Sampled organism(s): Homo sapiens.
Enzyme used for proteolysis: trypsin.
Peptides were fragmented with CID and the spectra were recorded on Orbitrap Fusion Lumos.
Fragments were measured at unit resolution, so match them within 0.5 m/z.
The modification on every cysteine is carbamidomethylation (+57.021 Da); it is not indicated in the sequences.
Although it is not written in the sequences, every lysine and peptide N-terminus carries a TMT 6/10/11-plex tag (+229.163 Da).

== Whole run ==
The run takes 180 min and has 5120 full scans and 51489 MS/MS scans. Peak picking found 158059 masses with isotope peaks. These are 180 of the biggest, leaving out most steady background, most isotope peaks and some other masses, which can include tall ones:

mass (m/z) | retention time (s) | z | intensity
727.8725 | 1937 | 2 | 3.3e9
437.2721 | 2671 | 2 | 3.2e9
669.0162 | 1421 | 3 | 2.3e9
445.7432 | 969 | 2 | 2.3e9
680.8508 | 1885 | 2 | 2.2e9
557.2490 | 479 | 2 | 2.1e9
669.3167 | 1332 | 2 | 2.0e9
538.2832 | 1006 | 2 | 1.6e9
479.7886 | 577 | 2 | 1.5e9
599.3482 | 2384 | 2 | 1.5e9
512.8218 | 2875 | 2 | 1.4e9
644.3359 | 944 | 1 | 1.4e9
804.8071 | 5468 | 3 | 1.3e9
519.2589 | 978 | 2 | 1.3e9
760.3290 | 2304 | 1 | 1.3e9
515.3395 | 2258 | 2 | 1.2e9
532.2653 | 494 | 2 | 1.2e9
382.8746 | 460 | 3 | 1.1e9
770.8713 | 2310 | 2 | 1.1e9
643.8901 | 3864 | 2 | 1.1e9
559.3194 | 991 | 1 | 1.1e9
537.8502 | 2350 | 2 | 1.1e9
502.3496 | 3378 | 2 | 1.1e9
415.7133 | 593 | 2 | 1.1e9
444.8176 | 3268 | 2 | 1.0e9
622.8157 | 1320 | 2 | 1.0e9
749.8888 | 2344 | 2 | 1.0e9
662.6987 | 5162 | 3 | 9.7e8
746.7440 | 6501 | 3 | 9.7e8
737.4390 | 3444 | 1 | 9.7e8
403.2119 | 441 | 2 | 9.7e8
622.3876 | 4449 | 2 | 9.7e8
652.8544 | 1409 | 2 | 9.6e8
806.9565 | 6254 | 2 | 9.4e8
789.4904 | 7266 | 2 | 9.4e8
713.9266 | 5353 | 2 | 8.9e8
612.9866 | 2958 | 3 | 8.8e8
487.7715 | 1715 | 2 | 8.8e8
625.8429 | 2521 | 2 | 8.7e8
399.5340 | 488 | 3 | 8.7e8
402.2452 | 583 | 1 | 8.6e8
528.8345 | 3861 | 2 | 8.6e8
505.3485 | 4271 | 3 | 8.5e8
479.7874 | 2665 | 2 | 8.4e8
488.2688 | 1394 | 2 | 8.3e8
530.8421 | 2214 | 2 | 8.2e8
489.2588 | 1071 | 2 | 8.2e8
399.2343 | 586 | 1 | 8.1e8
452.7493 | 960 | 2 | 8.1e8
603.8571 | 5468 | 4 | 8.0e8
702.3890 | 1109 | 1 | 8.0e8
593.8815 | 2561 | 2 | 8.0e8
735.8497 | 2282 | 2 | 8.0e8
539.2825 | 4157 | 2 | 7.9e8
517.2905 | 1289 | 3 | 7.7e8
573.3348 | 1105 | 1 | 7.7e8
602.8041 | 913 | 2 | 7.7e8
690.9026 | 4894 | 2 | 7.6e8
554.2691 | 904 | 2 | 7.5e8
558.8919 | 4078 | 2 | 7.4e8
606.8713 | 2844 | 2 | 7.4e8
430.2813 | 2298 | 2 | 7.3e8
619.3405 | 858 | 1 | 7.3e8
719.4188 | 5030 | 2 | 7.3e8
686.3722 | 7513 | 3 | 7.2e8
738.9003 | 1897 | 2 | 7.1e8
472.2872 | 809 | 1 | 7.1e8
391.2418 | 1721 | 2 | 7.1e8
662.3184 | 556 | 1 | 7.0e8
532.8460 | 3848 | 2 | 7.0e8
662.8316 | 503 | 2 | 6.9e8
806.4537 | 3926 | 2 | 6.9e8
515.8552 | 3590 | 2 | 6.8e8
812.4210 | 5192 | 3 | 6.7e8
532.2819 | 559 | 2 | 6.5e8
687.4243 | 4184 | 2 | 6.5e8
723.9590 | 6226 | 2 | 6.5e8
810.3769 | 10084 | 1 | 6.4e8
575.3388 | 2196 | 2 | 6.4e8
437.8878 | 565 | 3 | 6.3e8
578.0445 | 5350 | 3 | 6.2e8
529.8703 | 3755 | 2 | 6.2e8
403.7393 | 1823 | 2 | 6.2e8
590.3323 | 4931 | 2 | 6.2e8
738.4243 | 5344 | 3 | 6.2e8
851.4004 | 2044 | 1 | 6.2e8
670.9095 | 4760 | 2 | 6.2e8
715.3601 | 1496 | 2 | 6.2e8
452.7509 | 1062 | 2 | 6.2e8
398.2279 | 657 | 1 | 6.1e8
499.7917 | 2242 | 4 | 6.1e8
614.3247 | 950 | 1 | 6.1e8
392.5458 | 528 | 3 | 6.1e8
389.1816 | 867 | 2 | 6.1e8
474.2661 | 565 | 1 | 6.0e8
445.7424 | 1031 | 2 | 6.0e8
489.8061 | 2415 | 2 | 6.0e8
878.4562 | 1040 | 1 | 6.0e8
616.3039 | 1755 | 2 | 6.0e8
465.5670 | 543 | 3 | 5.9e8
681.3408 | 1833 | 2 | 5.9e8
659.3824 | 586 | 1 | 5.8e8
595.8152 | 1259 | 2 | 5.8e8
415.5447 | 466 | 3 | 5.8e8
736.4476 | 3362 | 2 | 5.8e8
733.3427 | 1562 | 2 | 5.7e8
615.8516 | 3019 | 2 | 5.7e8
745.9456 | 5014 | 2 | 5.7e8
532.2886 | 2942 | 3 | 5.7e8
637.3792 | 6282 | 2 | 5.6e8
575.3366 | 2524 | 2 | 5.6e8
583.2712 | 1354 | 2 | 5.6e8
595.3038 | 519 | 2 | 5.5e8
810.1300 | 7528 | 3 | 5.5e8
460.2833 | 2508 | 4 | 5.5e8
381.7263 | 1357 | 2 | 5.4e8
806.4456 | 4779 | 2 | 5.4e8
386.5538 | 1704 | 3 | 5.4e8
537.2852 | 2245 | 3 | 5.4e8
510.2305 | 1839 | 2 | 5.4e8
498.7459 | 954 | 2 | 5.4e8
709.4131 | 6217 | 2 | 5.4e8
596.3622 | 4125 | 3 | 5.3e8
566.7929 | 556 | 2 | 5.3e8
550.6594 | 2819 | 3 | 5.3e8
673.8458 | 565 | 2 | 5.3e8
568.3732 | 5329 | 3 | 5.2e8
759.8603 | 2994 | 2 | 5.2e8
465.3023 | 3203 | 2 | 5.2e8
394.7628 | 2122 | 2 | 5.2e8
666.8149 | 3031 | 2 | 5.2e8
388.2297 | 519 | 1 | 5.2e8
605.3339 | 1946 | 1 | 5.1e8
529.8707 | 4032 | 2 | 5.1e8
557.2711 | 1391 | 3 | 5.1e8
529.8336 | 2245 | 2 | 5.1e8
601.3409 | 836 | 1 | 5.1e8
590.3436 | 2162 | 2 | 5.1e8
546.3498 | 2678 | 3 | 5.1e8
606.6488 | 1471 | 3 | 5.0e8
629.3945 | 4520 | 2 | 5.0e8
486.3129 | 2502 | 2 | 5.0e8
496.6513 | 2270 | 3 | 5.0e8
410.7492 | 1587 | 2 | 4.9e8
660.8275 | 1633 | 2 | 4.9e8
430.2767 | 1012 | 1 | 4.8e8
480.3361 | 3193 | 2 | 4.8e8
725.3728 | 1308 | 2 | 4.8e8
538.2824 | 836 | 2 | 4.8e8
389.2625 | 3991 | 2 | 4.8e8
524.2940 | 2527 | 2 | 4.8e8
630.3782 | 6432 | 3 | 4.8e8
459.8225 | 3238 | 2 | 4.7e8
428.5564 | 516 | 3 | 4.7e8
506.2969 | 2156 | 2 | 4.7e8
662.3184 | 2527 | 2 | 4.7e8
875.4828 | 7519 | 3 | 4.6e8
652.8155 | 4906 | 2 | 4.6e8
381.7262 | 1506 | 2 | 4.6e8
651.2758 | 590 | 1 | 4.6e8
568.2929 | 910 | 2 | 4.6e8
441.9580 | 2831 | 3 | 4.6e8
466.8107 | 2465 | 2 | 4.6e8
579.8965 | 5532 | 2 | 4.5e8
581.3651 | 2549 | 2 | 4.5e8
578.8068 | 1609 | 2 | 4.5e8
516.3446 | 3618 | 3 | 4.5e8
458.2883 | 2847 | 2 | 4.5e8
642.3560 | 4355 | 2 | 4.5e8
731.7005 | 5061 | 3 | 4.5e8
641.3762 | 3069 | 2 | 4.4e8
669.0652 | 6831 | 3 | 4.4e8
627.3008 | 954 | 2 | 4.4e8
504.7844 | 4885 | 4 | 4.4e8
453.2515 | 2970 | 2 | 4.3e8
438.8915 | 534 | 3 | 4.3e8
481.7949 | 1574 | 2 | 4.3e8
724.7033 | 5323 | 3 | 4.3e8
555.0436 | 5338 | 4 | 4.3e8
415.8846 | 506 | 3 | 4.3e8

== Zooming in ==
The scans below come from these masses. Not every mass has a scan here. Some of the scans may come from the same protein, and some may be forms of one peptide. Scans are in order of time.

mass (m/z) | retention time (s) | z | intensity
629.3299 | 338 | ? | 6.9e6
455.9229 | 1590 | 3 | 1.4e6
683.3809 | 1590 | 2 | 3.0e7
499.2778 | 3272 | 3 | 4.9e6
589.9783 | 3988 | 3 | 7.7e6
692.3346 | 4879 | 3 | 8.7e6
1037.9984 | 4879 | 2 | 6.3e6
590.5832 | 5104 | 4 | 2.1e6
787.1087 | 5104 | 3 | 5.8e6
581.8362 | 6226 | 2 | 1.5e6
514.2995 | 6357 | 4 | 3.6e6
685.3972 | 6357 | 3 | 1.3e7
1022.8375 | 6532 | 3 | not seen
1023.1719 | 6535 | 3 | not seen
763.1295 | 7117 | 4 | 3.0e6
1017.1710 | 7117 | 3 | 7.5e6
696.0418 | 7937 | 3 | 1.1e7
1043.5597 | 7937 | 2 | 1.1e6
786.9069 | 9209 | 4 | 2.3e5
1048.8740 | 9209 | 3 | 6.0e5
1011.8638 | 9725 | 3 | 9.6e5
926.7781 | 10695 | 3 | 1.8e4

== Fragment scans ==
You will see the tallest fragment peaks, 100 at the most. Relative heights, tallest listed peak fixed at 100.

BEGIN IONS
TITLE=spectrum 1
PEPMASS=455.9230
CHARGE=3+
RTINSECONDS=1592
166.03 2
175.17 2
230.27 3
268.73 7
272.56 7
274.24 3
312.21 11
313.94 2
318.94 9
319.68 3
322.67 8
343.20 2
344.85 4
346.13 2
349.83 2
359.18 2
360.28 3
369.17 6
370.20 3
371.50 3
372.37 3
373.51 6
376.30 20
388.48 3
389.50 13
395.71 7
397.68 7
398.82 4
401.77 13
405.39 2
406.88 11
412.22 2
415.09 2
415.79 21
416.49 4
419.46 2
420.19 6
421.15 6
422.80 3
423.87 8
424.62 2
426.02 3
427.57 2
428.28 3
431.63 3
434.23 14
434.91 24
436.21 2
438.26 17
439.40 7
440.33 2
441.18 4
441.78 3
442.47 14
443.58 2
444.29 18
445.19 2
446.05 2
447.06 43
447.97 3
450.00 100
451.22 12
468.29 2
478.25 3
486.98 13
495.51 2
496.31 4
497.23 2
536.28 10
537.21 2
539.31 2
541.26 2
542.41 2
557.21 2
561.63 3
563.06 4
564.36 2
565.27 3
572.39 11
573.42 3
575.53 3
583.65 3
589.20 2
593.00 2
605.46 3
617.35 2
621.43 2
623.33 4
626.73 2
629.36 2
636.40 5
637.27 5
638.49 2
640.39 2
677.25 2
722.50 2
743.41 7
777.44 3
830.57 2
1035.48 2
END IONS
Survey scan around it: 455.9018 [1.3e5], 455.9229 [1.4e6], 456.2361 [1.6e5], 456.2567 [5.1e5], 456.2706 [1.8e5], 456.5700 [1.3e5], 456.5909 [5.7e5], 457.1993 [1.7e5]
Fragment matches: 376.30 -> y1 +K; 536.28 -> y2 +C; 623.33 -> y3 +S; 312.21 -> y3²⁺; 572.39 -> b3 +QTI; 629.36 -> b4 +G; 743.41 -> b5 +N; 830.57 -> b6 +S; 415.79 -> b6²⁺; 406.88 -> b6-H2O²⁺; 486.98 -> b7-H2O²⁺; 450.00 -> parent-H2O³⁺; 537.21 -> y2 isotope; 573.42 -> b3 isotope
Proposed sequence: QTIGNSCK - confident

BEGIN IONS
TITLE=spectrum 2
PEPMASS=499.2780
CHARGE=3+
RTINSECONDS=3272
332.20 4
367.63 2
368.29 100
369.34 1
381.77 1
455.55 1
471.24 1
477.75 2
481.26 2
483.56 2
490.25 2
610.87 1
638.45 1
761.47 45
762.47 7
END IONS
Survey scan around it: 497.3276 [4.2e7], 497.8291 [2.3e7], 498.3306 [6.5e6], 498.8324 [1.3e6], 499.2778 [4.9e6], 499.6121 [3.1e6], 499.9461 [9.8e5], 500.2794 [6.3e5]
Fragment matches: 761.47 -> y6; 368.29 -> b4²⁺; 762.47 -> y6 isotope
Proposed sequence: ARYDPFLQTR - fairly confident

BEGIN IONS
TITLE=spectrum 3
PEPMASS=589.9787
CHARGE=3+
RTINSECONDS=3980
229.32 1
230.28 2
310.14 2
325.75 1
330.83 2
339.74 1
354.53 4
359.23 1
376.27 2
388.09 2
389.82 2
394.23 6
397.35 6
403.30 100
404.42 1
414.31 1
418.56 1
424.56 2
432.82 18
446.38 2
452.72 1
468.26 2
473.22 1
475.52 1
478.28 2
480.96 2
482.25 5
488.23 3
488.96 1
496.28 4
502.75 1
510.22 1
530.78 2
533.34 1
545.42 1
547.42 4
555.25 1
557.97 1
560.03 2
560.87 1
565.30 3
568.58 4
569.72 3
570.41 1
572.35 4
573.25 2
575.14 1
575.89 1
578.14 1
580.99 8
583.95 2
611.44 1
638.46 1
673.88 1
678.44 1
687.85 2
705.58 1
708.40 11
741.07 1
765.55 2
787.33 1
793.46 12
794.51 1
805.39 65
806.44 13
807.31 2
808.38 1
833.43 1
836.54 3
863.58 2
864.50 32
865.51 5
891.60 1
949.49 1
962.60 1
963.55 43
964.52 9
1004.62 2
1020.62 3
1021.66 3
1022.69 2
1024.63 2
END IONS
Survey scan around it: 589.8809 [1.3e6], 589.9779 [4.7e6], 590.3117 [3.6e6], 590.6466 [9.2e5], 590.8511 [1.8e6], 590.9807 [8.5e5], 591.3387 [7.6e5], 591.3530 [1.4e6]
Fragment matches: 496.28 -> y4; 708.40 -> y6 +PD; 805.39 -> y7 +P; 403.30 -> y7²⁺; 488.23 -> y9²⁺ +AV; 565.30 -> b3 +TFS; 793.46 -> b5 +LD; 864.50 -> b6 +A; 432.82 -> b6²⁺; 963.55 -> b7 +V; 482.25 -> b7²⁺; 394.23 -> y7-H2O²⁺; 794.51 -> b5 isotope; 806.44 -> y7 isotope; 865.51 -> b6 isotope; 964.52 -> b7 isotope
Proposed sequence: TFSLDAVPPDHSPR - confident

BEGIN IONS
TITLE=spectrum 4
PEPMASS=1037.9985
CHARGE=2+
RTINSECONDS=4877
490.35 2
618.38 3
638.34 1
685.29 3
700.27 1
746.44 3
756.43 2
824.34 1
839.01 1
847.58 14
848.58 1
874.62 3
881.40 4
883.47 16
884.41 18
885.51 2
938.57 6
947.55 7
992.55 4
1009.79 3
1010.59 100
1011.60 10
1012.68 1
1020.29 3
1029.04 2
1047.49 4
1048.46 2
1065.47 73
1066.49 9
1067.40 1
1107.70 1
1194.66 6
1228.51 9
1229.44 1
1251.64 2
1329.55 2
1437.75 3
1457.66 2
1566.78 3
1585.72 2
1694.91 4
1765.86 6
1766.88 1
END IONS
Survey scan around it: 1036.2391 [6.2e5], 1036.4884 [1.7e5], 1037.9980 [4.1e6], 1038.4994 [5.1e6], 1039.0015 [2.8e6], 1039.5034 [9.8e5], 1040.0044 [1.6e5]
Fragment matches: 638.34 -> y5; 824.34 -> y7 +GE; 881.40 -> y8 +G; 1065.47 -> y10 +PS; 1228.51 -> y11 +Y; 1329.55 -> y12 +T; 490.35 -> b2 +FI; 618.38 -> b3 +Q; 746.44 -> b4 +Q; 847.58 -> b5 +T; 1010.59 -> b6 +Y; 1194.66 -> b8 +PS; 1251.64 -> b9 +G; 1437.75 -> b11 +GE; 1566.78 -> b12 +E; 1694.91 -> b13 +Q; 1765.86 -> b14 +A; 1047.49 -> y10-H2O; 992.55 -> b6-H2O; 848.58 -> b5 isotope; 1011.60 -> b6 isotope; 1066.49 -> y10 isotope; 1229.44 -> y11 isotope; 1766.88 -> b14 isotope
Proposed sequence: FIQQTYPSGGEEQAQY - confident

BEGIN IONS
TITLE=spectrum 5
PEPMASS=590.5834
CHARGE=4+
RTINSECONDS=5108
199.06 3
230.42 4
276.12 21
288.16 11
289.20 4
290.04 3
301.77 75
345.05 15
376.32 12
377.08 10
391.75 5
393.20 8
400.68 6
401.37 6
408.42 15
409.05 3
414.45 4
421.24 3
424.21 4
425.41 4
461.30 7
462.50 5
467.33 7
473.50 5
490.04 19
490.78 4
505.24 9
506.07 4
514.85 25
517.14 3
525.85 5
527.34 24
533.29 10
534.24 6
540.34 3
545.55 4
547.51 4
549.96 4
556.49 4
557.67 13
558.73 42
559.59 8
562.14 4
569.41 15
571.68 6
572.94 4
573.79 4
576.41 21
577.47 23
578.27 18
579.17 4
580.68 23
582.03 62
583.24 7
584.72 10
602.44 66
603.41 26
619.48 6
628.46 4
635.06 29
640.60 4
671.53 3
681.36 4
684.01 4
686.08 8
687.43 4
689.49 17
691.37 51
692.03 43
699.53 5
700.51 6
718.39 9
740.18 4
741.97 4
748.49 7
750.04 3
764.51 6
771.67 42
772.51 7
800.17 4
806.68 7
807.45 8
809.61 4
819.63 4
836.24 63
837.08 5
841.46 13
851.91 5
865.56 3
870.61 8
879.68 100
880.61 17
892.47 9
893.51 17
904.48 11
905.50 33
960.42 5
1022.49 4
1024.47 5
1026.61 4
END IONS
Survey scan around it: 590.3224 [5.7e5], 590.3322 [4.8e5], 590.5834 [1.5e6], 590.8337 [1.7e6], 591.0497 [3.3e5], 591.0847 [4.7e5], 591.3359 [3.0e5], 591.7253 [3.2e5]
Fragment matches: 376.32 -> y1 +K; 505.24 -> y2 +E; 602.44 -> y3 +P; 301.77 -> y3²⁺; 689.49 -> y4 +S; 490.04 -> y6²⁺ +CE; 345.05 -> b1 +D; 408.42 -> b3²⁺ +LK; 691.37 -> b8²⁺; 771.67 -> b9²⁺ +C; 836.24 -> b10²⁺ +E; 879.68 -> b11²⁺ +S; 635.06 -> b7²⁺ or y12³⁺; 506.07 -> y2 isotope; 603.41 -> y3 isotope
Proposed sequence: DLKPENILCESPEK - confident

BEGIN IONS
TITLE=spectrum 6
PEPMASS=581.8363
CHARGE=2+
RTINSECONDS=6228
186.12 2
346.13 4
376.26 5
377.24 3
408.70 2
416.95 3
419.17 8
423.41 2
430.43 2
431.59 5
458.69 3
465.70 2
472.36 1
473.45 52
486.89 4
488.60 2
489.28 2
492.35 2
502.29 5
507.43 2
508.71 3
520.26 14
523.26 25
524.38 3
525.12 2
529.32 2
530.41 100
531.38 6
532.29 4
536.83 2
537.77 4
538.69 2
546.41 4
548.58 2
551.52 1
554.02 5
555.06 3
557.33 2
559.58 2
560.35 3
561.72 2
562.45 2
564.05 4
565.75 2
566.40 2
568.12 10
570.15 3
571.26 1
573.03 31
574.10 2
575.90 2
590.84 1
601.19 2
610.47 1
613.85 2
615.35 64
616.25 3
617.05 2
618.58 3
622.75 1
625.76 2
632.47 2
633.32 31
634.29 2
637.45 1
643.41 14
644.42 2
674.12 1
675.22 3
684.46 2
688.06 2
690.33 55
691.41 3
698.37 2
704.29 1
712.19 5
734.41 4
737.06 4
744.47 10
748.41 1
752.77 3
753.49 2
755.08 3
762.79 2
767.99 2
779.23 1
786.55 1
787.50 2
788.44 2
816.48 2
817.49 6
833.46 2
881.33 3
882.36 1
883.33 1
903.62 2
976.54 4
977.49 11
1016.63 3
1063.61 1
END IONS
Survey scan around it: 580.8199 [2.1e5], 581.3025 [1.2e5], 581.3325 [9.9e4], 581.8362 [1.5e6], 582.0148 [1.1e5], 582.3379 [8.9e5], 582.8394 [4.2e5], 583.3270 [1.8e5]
Fragment matches: -
Proposed sequence: unidentified

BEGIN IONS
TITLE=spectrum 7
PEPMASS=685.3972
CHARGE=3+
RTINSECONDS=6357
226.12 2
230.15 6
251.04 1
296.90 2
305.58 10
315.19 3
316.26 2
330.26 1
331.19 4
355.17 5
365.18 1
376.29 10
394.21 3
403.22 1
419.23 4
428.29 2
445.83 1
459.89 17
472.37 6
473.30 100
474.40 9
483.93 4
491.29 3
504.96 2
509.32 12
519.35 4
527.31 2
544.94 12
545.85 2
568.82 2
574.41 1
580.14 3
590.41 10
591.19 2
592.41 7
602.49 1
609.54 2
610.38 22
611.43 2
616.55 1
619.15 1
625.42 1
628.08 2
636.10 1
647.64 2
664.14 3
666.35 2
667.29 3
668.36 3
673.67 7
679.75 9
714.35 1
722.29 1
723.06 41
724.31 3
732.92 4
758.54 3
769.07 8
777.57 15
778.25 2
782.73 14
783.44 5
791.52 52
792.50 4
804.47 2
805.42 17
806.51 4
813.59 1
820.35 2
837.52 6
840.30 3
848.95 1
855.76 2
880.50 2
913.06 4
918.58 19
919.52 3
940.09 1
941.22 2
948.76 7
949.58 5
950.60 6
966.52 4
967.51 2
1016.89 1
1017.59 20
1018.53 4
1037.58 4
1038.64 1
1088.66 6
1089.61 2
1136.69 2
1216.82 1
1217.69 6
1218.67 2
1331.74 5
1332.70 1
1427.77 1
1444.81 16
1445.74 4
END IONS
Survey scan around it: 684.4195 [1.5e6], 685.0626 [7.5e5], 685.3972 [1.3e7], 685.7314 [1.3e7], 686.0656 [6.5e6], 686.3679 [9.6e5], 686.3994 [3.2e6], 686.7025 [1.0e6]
Fragment matches: 376.29 -> y1 +K; 473.30 -> y2 +P; 610.38 -> y3 +H; 305.58 -> y3²⁺; 837.52 -> y5 +NL; 419.23 -> y5²⁺; 966.52 -> y6 +E; 483.93 -> y6²⁺; 1037.58 -> y7 +A; 519.35 -> y7²⁺; 1136.69 -> y8 +V; 568.82 -> y8²⁺; 732.92 -> y11²⁺ +SQI; 491.29 -> b2 +NF; 590.41 -> b3 +V; 805.42 -> b5 +SQ; 918.58 -> b6 +I; 1017.59 -> b7 +V; 509.32 -> b7²⁺; 1088.66 -> b8 +A; 544.94 -> b8²⁺; 1217.69 -> b9 +E; 1331.74 -> b10 +N; 666.35 -> b10²⁺; 1444.81 -> b11 +L; 723.06 -> b11²⁺; 791.52 -> b12²⁺ +H; 592.41 -> y3-H2O; 459.89 -> b6²⁺ or y10³⁺; 782.73 -> y12²⁺ or b12-H2O²⁺; 679.75 -> parent-H2O³⁺; 474.40 -> y2 isotope; 611.43 -> y3 isotope; 806.51 -> b5 isotope; 919.52 -> b6 isotope; 967.51 -> y6 isotope; 1018.53 -> b7 isotope; 1038.64 -> y7 isotope; 1089.61 -> b8 isotope; 1218.67 -> b9 isotope; 1332.70 -> b10 isotope; 1445.74 -> b11 isotope
Proposed sequence: NFVSQIVAENLHPK - confident

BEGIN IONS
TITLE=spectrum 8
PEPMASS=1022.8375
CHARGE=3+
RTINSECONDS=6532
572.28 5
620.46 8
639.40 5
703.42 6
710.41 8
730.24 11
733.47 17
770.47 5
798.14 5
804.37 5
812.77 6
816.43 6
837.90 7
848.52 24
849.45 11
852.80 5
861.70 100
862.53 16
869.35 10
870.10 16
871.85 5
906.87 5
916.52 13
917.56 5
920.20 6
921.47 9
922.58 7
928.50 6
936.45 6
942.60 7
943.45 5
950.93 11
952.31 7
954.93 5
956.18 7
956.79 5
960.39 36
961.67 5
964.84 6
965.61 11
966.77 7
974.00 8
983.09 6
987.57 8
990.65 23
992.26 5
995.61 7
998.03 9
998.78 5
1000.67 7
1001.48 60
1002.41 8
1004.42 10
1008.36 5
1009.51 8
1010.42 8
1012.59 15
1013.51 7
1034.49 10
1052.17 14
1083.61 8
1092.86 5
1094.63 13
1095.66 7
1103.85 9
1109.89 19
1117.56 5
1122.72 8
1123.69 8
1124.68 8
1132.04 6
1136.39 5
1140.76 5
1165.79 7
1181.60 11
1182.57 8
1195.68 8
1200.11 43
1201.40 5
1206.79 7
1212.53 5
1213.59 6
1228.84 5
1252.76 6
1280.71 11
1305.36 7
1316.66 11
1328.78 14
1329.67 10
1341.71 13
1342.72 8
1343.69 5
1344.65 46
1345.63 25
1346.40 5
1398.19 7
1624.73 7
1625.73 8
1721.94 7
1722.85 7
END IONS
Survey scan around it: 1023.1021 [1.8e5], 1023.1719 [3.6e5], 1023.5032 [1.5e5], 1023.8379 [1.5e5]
Fragment matches: 572.28 -> y4; 703.42 -> y5 +M; 816.43 -> y6 +L; 1012.59 -> y8 +PV; 1083.61 -> y9 +A; 1341.71 -> y11 +EE; 1721.94 -> y15; 861.70 -> y15²⁺; 1109.89 -> y19²⁺; 620.46 -> b3 +YQV; 733.47 -> b4 +L; 848.52 -> b5 +D; 1034.49 -> b7 +GE; 1181.60 -> b8 +M[Oxidation]; 1344.65 -> b9 +Y; 1625.73 -> b12 +PPS; 849.45 -> b5 isotope; 1013.51 -> y8 isotope; 1182.57 -> b8 isotope; 1342.72 -> y11 isotope; 1345.63 -> b9 isotope; 1722.85 -> y15 isotope
Proposed sequence: YQVLDGEM[Oxidation]YPPSVEEAPVLMHYPR with an M+1 precursor - confident

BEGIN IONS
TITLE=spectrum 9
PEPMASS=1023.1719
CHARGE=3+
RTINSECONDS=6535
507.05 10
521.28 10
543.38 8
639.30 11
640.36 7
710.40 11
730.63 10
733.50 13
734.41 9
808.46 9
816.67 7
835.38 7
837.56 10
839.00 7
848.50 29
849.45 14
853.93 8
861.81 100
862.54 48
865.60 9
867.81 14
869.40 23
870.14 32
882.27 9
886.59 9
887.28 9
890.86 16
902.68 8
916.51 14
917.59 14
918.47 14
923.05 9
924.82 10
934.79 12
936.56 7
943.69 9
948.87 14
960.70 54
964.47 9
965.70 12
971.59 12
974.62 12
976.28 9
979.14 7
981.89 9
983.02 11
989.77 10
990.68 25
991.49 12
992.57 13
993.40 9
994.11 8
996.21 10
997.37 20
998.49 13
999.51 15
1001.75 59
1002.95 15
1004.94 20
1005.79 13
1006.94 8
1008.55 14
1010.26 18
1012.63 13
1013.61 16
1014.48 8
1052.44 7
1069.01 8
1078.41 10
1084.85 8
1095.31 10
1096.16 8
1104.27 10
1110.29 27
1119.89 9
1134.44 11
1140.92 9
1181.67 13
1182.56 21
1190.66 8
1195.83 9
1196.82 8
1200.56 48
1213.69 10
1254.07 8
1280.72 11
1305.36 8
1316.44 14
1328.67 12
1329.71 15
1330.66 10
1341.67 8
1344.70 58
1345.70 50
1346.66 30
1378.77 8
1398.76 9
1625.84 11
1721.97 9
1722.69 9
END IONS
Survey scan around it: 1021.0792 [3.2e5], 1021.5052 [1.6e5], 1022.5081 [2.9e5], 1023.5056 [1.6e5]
Fragment matches: 1012.63 -> y8; 1341.67 -> y11 +EEA; 1721.97 -> y15; 861.81 -> y15²⁺; 521.28 -> b2 +YQ; 733.50 -> b4 +VL; 848.50 -> b5 +D; 1181.67 -> b8 +GEM[Oxidation]; 1344.70 -> b9 +Y; 1625.84 -> b12 +PPS; 862.54 -> b13²⁺ +V; 1316.44 -> b21²⁺; 849.45 -> b5 isotope; 1345.70 -> b9 isotope
Proposed sequence: YQVLDGEM[Oxidation]YPPSVEEAPVLMHYPR with an M+2 precursor - tentative

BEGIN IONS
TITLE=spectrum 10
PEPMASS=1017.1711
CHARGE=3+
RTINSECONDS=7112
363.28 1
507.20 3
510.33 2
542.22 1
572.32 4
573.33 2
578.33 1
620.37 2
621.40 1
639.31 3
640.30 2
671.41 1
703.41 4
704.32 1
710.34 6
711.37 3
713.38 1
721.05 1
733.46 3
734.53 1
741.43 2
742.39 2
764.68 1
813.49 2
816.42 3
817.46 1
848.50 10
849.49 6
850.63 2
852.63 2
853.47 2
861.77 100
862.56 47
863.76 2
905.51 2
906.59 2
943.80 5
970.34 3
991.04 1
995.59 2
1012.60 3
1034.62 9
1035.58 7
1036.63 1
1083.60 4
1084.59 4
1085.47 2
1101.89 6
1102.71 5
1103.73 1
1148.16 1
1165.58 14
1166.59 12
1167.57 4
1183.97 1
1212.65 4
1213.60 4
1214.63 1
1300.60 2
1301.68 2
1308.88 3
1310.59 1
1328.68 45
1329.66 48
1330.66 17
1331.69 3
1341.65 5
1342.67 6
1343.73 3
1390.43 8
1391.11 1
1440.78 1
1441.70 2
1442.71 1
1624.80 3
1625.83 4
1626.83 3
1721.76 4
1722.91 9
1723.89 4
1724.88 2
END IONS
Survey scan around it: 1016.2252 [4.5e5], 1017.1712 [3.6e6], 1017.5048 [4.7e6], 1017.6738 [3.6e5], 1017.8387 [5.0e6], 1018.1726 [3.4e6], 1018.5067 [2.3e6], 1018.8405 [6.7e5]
Fragment matches: 572.32 -> y4; 703.41 -> y5 +M; 816.42 -> y6 +L; 1012.60 -> y8 +PV; 1083.60 -> y9 +A; 1212.65 -> y10 +E; 1341.65 -> y11 +E; 1440.78 -> y12 +V; 1624.80 -> y14 +PS; 1721.76 -> y15 +P; 861.77 -> y15²⁺; 733.46 -> b4; 848.50 -> b5 +D; 1034.62 -> b7 +GE; 1165.58 -> b8 +M; 1328.68 -> b9 +Y; 995.59 -> y8-NH3; 852.63 -> y15-H2O²⁺; 573.33 -> y4 isotope; 704.32 -> y5 isotope; 734.53 -> b4 isotope; 817.46 -> y6 isotope; 849.49 -> b5 isotope; 1035.58 -> b7 isotope; 1166.59 -> b8 isotope; 1213.60 -> y10 isotope
Proposed sequence: YQVLDGEMYPPSVEEAPVLMHYPR - confident

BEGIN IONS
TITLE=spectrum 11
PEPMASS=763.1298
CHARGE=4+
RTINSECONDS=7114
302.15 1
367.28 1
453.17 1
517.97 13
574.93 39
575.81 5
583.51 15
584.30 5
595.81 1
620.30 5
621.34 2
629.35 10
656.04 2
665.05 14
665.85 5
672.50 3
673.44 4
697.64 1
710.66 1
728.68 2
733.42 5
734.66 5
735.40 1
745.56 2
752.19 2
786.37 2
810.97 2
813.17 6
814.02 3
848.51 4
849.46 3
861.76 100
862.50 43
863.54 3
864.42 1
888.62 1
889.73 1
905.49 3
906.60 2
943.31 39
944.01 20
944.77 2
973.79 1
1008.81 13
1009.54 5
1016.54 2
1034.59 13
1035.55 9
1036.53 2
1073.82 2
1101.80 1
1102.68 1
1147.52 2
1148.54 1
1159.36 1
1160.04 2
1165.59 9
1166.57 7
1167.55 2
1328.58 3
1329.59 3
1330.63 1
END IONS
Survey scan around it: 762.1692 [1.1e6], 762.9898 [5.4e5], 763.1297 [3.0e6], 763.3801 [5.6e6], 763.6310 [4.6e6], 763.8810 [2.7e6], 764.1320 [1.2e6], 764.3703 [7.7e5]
Same neutral mass as scan 10, in a different charge state and at about the same time. The peaks in common include scan 10's b4, b5, b7, b8, b9 and y15²⁺.
Fragment matches: 813.17 -> y14²⁺; 861.76 -> y15²⁺ +P; 574.93 -> y15³⁺; 943.31 -> y16²⁺ +Y; 629.35 -> y16³⁺; 1008.81 -> y17²⁺ +M; 620.30 -> b3 +YQV; 733.42 -> b4 +L; 848.51 -> b5 +D; 905.49 -> b6 +G; 1034.59 -> b7 +E; 517.97 -> b7²⁺; 1165.59 -> b8 +M; 583.51 -> b8²⁺; 1328.58 -> b9 +Y; 665.05 -> b9²⁺; 621.34 -> b3 isotope; 1035.55 -> b7 isotope; 1166.57 -> b8 isotope; 1329.59 -> b9 isotope
Proposed sequence: YQVLDGEMYPPSVEEAPVLMHYPR - fairly confident

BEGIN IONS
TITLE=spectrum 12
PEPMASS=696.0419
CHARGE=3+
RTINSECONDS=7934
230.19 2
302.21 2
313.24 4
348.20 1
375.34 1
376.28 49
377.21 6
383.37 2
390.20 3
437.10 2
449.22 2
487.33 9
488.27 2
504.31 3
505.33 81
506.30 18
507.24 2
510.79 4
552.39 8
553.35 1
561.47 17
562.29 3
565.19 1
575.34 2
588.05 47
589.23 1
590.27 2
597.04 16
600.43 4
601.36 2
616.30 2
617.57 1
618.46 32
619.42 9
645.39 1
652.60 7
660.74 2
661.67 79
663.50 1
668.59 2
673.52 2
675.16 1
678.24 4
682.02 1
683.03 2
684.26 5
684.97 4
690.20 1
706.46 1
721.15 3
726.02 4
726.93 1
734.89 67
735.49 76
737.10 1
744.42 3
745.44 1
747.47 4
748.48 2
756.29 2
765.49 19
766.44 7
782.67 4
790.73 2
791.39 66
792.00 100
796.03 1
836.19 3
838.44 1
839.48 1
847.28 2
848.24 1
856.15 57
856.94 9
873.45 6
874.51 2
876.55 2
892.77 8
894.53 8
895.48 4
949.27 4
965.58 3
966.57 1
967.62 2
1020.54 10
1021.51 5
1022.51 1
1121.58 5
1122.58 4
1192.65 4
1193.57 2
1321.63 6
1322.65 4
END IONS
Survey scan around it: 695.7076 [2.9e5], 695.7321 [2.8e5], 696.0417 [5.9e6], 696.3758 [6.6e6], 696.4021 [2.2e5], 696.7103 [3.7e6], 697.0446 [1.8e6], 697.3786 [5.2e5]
Fragment matches: 376.28 -> y1 +K; 505.33 -> y2 +E; 618.46 -> y3 +L; 765.49 -> y4 +F; 894.53 -> y5 +E; 965.58 -> y6 +A; 616.30 -> b4; 744.42 -> b5 +Q; 873.45 -> b6 +E; 1020.54 -> b7 +F; 510.79 -> b7²⁺; 1121.58 -> b8 +T; 561.47 -> b8²⁺; 1192.65 -> b9 +A; 597.04 -> b9²⁺; 1321.63 -> b10 +E; 661.67 -> b10²⁺; 734.89 -> b11²⁺ +F; 791.39 -> b12²⁺ +L; 856.15 -> b13²⁺ +E; 487.33 -> y2-H2O; 600.43 -> y3-H2O; 747.47 -> y4-H2O; 552.39 -> b8-H2O²⁺; 588.05 -> b9-H2O²⁺; 726.02 -> b11-H2O²⁺; 377.21 -> y1 isotope; 506.30 -> y2 isotope; 601.36 -> y3-H2O isotope; 619.42 -> y3 isotope; 745.44 -> b5 isotope; 766.44 -> y4 isotope; 874.51 -> b6 isotope; 895.48 -> y5 isotope; 966.57 -> y6 isotope; 1021.51 -> b7 isotope; 1122.58 -> b8 isotope; 1193.57 -> b9 isotope; 1322.65 -> b10 isotope
Proposed sequence: ASEVQEFTAEFLEK - confident

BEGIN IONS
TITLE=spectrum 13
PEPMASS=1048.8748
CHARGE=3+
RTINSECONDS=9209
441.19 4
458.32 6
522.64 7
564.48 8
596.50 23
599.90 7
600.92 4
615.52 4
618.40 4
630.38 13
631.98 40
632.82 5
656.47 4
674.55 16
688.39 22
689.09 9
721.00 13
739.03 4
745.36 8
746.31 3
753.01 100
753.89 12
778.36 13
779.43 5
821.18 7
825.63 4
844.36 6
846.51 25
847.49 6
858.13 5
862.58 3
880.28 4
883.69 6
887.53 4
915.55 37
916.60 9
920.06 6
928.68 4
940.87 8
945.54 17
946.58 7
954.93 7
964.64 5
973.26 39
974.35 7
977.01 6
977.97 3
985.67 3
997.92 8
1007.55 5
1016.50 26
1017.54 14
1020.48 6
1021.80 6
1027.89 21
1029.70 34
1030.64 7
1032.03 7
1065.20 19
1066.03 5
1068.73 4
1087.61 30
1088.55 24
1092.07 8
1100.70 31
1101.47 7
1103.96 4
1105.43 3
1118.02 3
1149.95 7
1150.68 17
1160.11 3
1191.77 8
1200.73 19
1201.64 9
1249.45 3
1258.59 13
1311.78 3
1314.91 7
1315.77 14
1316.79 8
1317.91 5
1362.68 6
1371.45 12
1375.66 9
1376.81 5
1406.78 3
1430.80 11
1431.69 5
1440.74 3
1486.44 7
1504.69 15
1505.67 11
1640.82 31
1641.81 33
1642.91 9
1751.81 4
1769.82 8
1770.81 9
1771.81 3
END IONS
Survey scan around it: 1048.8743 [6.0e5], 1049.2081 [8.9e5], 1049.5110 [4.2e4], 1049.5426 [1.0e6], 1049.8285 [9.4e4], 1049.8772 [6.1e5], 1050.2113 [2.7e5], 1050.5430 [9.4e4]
Fragment matches: 630.38 -> y5; 745.36 -> y6 +D; 846.51 -> y7 +T; 945.54 -> y8 +V; 1087.61 -> y10 +AA; 1200.73 -> y11 +I; 1315.77 -> y12 +D; 1430.80 -> y13 +D; 1640.82 -> y15 +PL; 821.18 -> y15²⁺; 778.36 -> b5; 458.32 -> b6²⁺ +H; 596.50 -> b8²⁺ +EM[Oxidation]; 631.98 -> b9²⁺ +A; 1375.66 -> b10 +I; 688.39 -> b10²⁺; 1504.69 -> b11 +E; 753.01 -> b11²⁺; 858.13 -> b13²⁺ +PL; 973.26 -> b15²⁺ +DD; 1029.70 -> b16²⁺ +I; 1065.20 -> b17²⁺ +A; 1100.70 -> b18²⁺ +A; 1258.59 -> b21²⁺ +VTD; 1314.91 -> b22²⁺ +I; 1371.45 -> b23²⁺ +L; 887.53 -> a6; 915.55 -> b14²⁺ or b6; 1016.50 -> y9 or a7; 1191.77 -> b20-H2O²⁺ or b8; 746.31 -> y6 isotope; 779.43 -> b5 isotope; 847.49 -> y7 isotope; 946.58 -> y8 isotope; 1088.55 -> y10 isotope; 1201.64 -> y11 isotope; 1316.79 -> y12 isotope; 1376.81 -> b10 isotope; 1431.69 -> y13 isotope; 1505.67 -> b11 isotope; 1641.81 -> y15 isotope
Proposed sequence: QGSLYHEM[Oxidation]AIEPLDDIAAVTDILTQR - confident

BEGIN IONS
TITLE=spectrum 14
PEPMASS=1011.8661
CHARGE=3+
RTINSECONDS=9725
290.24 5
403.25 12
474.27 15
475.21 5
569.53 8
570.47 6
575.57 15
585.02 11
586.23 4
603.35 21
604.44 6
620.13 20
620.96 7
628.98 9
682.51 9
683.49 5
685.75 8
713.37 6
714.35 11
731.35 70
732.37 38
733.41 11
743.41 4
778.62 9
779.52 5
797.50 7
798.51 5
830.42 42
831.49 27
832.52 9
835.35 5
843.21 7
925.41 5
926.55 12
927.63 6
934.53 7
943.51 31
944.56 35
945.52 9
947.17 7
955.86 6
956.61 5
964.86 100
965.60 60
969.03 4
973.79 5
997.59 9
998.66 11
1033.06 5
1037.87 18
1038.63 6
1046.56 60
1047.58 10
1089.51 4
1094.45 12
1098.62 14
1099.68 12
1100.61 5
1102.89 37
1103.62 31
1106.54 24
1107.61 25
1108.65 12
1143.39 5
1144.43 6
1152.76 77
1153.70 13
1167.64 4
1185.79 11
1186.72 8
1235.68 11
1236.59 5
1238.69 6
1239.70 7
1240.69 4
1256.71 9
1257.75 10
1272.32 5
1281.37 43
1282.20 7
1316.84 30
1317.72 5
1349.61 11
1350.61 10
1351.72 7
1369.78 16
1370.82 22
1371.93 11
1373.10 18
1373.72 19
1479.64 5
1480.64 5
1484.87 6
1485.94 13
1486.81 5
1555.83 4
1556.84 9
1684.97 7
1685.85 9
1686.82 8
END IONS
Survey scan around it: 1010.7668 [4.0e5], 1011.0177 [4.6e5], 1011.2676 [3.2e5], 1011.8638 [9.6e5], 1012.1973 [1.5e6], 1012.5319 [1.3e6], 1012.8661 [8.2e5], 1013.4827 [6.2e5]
Fragment matches: 290.24 -> y2 +DR; 403.25 -> y3 +L; 474.27 -> y4 +A; 603.35 -> y5 +E; 731.35 -> y6 +Q; 830.42 -> y7 +V; 943.51 -> y8 +L; 1106.54 -> y9 +Y; 1235.68 -> y10 +E; 1349.61 -> y11 +N; 569.53 -> b3 +ILL; 682.51 -> b4 +L; 797.50 -> b5 +D; 926.55 -> b6 +E; 997.59 -> b7 +A; 1098.62 -> b8 +T; 1185.79 -> b9 +S; 1256.71 -> b10 +A; 628.98 -> b10²⁺; 1369.78 -> b11 +L; 1484.87 -> b12 +D; 1555.83 -> b13 +A; 778.62 -> b13²⁺; 1684.97 -> b14 +E; 964.86 -> b16²⁺ +NE; 1102.89 -> b18²⁺ +YL; 1373.10 -> b23²⁺; 713.37 -> y6-H2O; 714.35 -> y6-NH3; 1089.51 -> y9-NH3; 1238.69 -> b10-H2O; 475.21 -> y4 isotope; 604.44 -> y5 isotope; 683.49 -> b4 isotope; 732.37 -> y6 isotope; 798.51 -> b5 isotope; 831.49 -> y7 isotope; 927.63 -> b6 isotope; 1099.68 -> b8 isotope; 1186.72 -> b9 isotope; 1236.59 -> y10 isotope; 1350.61 -> y11 isotope
Proposed sequence: ILLLDEATSALDAENEYLVQEALDR - confident

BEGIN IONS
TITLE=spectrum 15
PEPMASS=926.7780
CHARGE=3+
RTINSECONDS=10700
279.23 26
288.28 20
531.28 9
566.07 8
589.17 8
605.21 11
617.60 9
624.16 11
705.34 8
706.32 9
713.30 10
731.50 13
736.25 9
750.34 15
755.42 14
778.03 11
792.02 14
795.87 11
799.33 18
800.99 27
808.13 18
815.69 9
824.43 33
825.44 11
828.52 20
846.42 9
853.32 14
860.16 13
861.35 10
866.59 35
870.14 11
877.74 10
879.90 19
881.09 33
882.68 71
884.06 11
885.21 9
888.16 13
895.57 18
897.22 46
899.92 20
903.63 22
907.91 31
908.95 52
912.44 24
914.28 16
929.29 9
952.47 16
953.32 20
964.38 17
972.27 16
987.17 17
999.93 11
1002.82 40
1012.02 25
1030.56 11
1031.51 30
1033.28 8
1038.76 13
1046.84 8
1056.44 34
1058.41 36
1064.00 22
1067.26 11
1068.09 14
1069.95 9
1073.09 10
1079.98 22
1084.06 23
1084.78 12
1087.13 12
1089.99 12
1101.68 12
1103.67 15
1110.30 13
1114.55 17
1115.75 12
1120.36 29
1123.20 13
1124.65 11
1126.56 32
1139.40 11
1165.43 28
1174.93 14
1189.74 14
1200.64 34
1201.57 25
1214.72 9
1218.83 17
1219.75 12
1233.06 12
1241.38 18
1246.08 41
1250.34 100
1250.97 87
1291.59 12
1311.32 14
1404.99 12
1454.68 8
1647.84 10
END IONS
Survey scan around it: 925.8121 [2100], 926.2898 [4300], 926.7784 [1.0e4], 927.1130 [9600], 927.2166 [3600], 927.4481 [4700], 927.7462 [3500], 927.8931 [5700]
Fragment matches: -
Proposed sequence: unassigned

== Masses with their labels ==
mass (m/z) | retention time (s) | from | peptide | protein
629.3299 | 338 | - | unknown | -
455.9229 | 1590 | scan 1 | QTIGNSCK | EIF5
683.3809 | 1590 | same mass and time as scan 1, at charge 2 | QTIGNSCK | EIF5
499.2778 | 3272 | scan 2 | ARYDPFLQTR | ELP3
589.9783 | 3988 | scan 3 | TFSLDAVPPDHSPR | RTKN
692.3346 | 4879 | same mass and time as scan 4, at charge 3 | FIQQTYPSGGEEQAQY | PDCD6IP
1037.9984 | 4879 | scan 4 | FIQQTYPSGGEEQAQY | PDCD6IP
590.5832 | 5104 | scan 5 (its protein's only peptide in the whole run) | DLKPENILCESPEK | MKNK1 (rests on one peptide)
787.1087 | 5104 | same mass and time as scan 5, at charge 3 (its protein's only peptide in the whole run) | DLKPENILCESPEK | MKNK1 (rests on one peptide)
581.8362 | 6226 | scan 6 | unknown | -
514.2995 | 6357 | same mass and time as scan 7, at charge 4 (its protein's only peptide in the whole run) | NFVSQIVAENLHPK | TOR1B (rests on one peptide)
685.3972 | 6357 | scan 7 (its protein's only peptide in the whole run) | NFVSQIVAENLHPK | TOR1B (rests on one peptide)
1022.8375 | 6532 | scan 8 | YQVLDGEM[Oxidation]YPPSVEEAPVLMHYPR with an M+1 precursor | PTGS1
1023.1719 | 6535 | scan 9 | YQVLDGEM[Oxidation]YPPSVEEAPVLMHYPR with an M+2 precursor (only a guess) | PTGS1, if the peptide is right
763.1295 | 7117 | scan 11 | YQVLDGEMYPPSVEEAPVLMHYPR | PTGS1
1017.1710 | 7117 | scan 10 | YQVLDGEMYPPSVEEAPVLMHYPR | PTGS1
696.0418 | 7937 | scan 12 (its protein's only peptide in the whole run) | ASEVQEFTAEFLEK | SHCBP1 (rests on one peptide)
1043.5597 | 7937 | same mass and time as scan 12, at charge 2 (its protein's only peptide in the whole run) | ASEVQEFTAEFLEK | SHCBP1 (rests on one peptide)
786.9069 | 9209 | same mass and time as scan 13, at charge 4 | QGSLYHEM[Oxidation]AIEPLDDIAAVTDILTQR | RTKN
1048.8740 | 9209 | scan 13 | QGSLYHEM[Oxidation]AIEPLDDIAAVTDILTQR | RTKN
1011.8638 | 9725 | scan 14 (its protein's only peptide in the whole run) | ILLLDEATSALDAENEYLVQEALDR | ABCB10 (rests on one peptide)
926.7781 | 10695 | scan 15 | unknown | -

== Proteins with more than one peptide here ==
- Scans 3 and 13: 2 peptides of Rhotekin (RTKN, Q9BST9). These scans cover residues 446-471 and 518-531 of its 563 residues.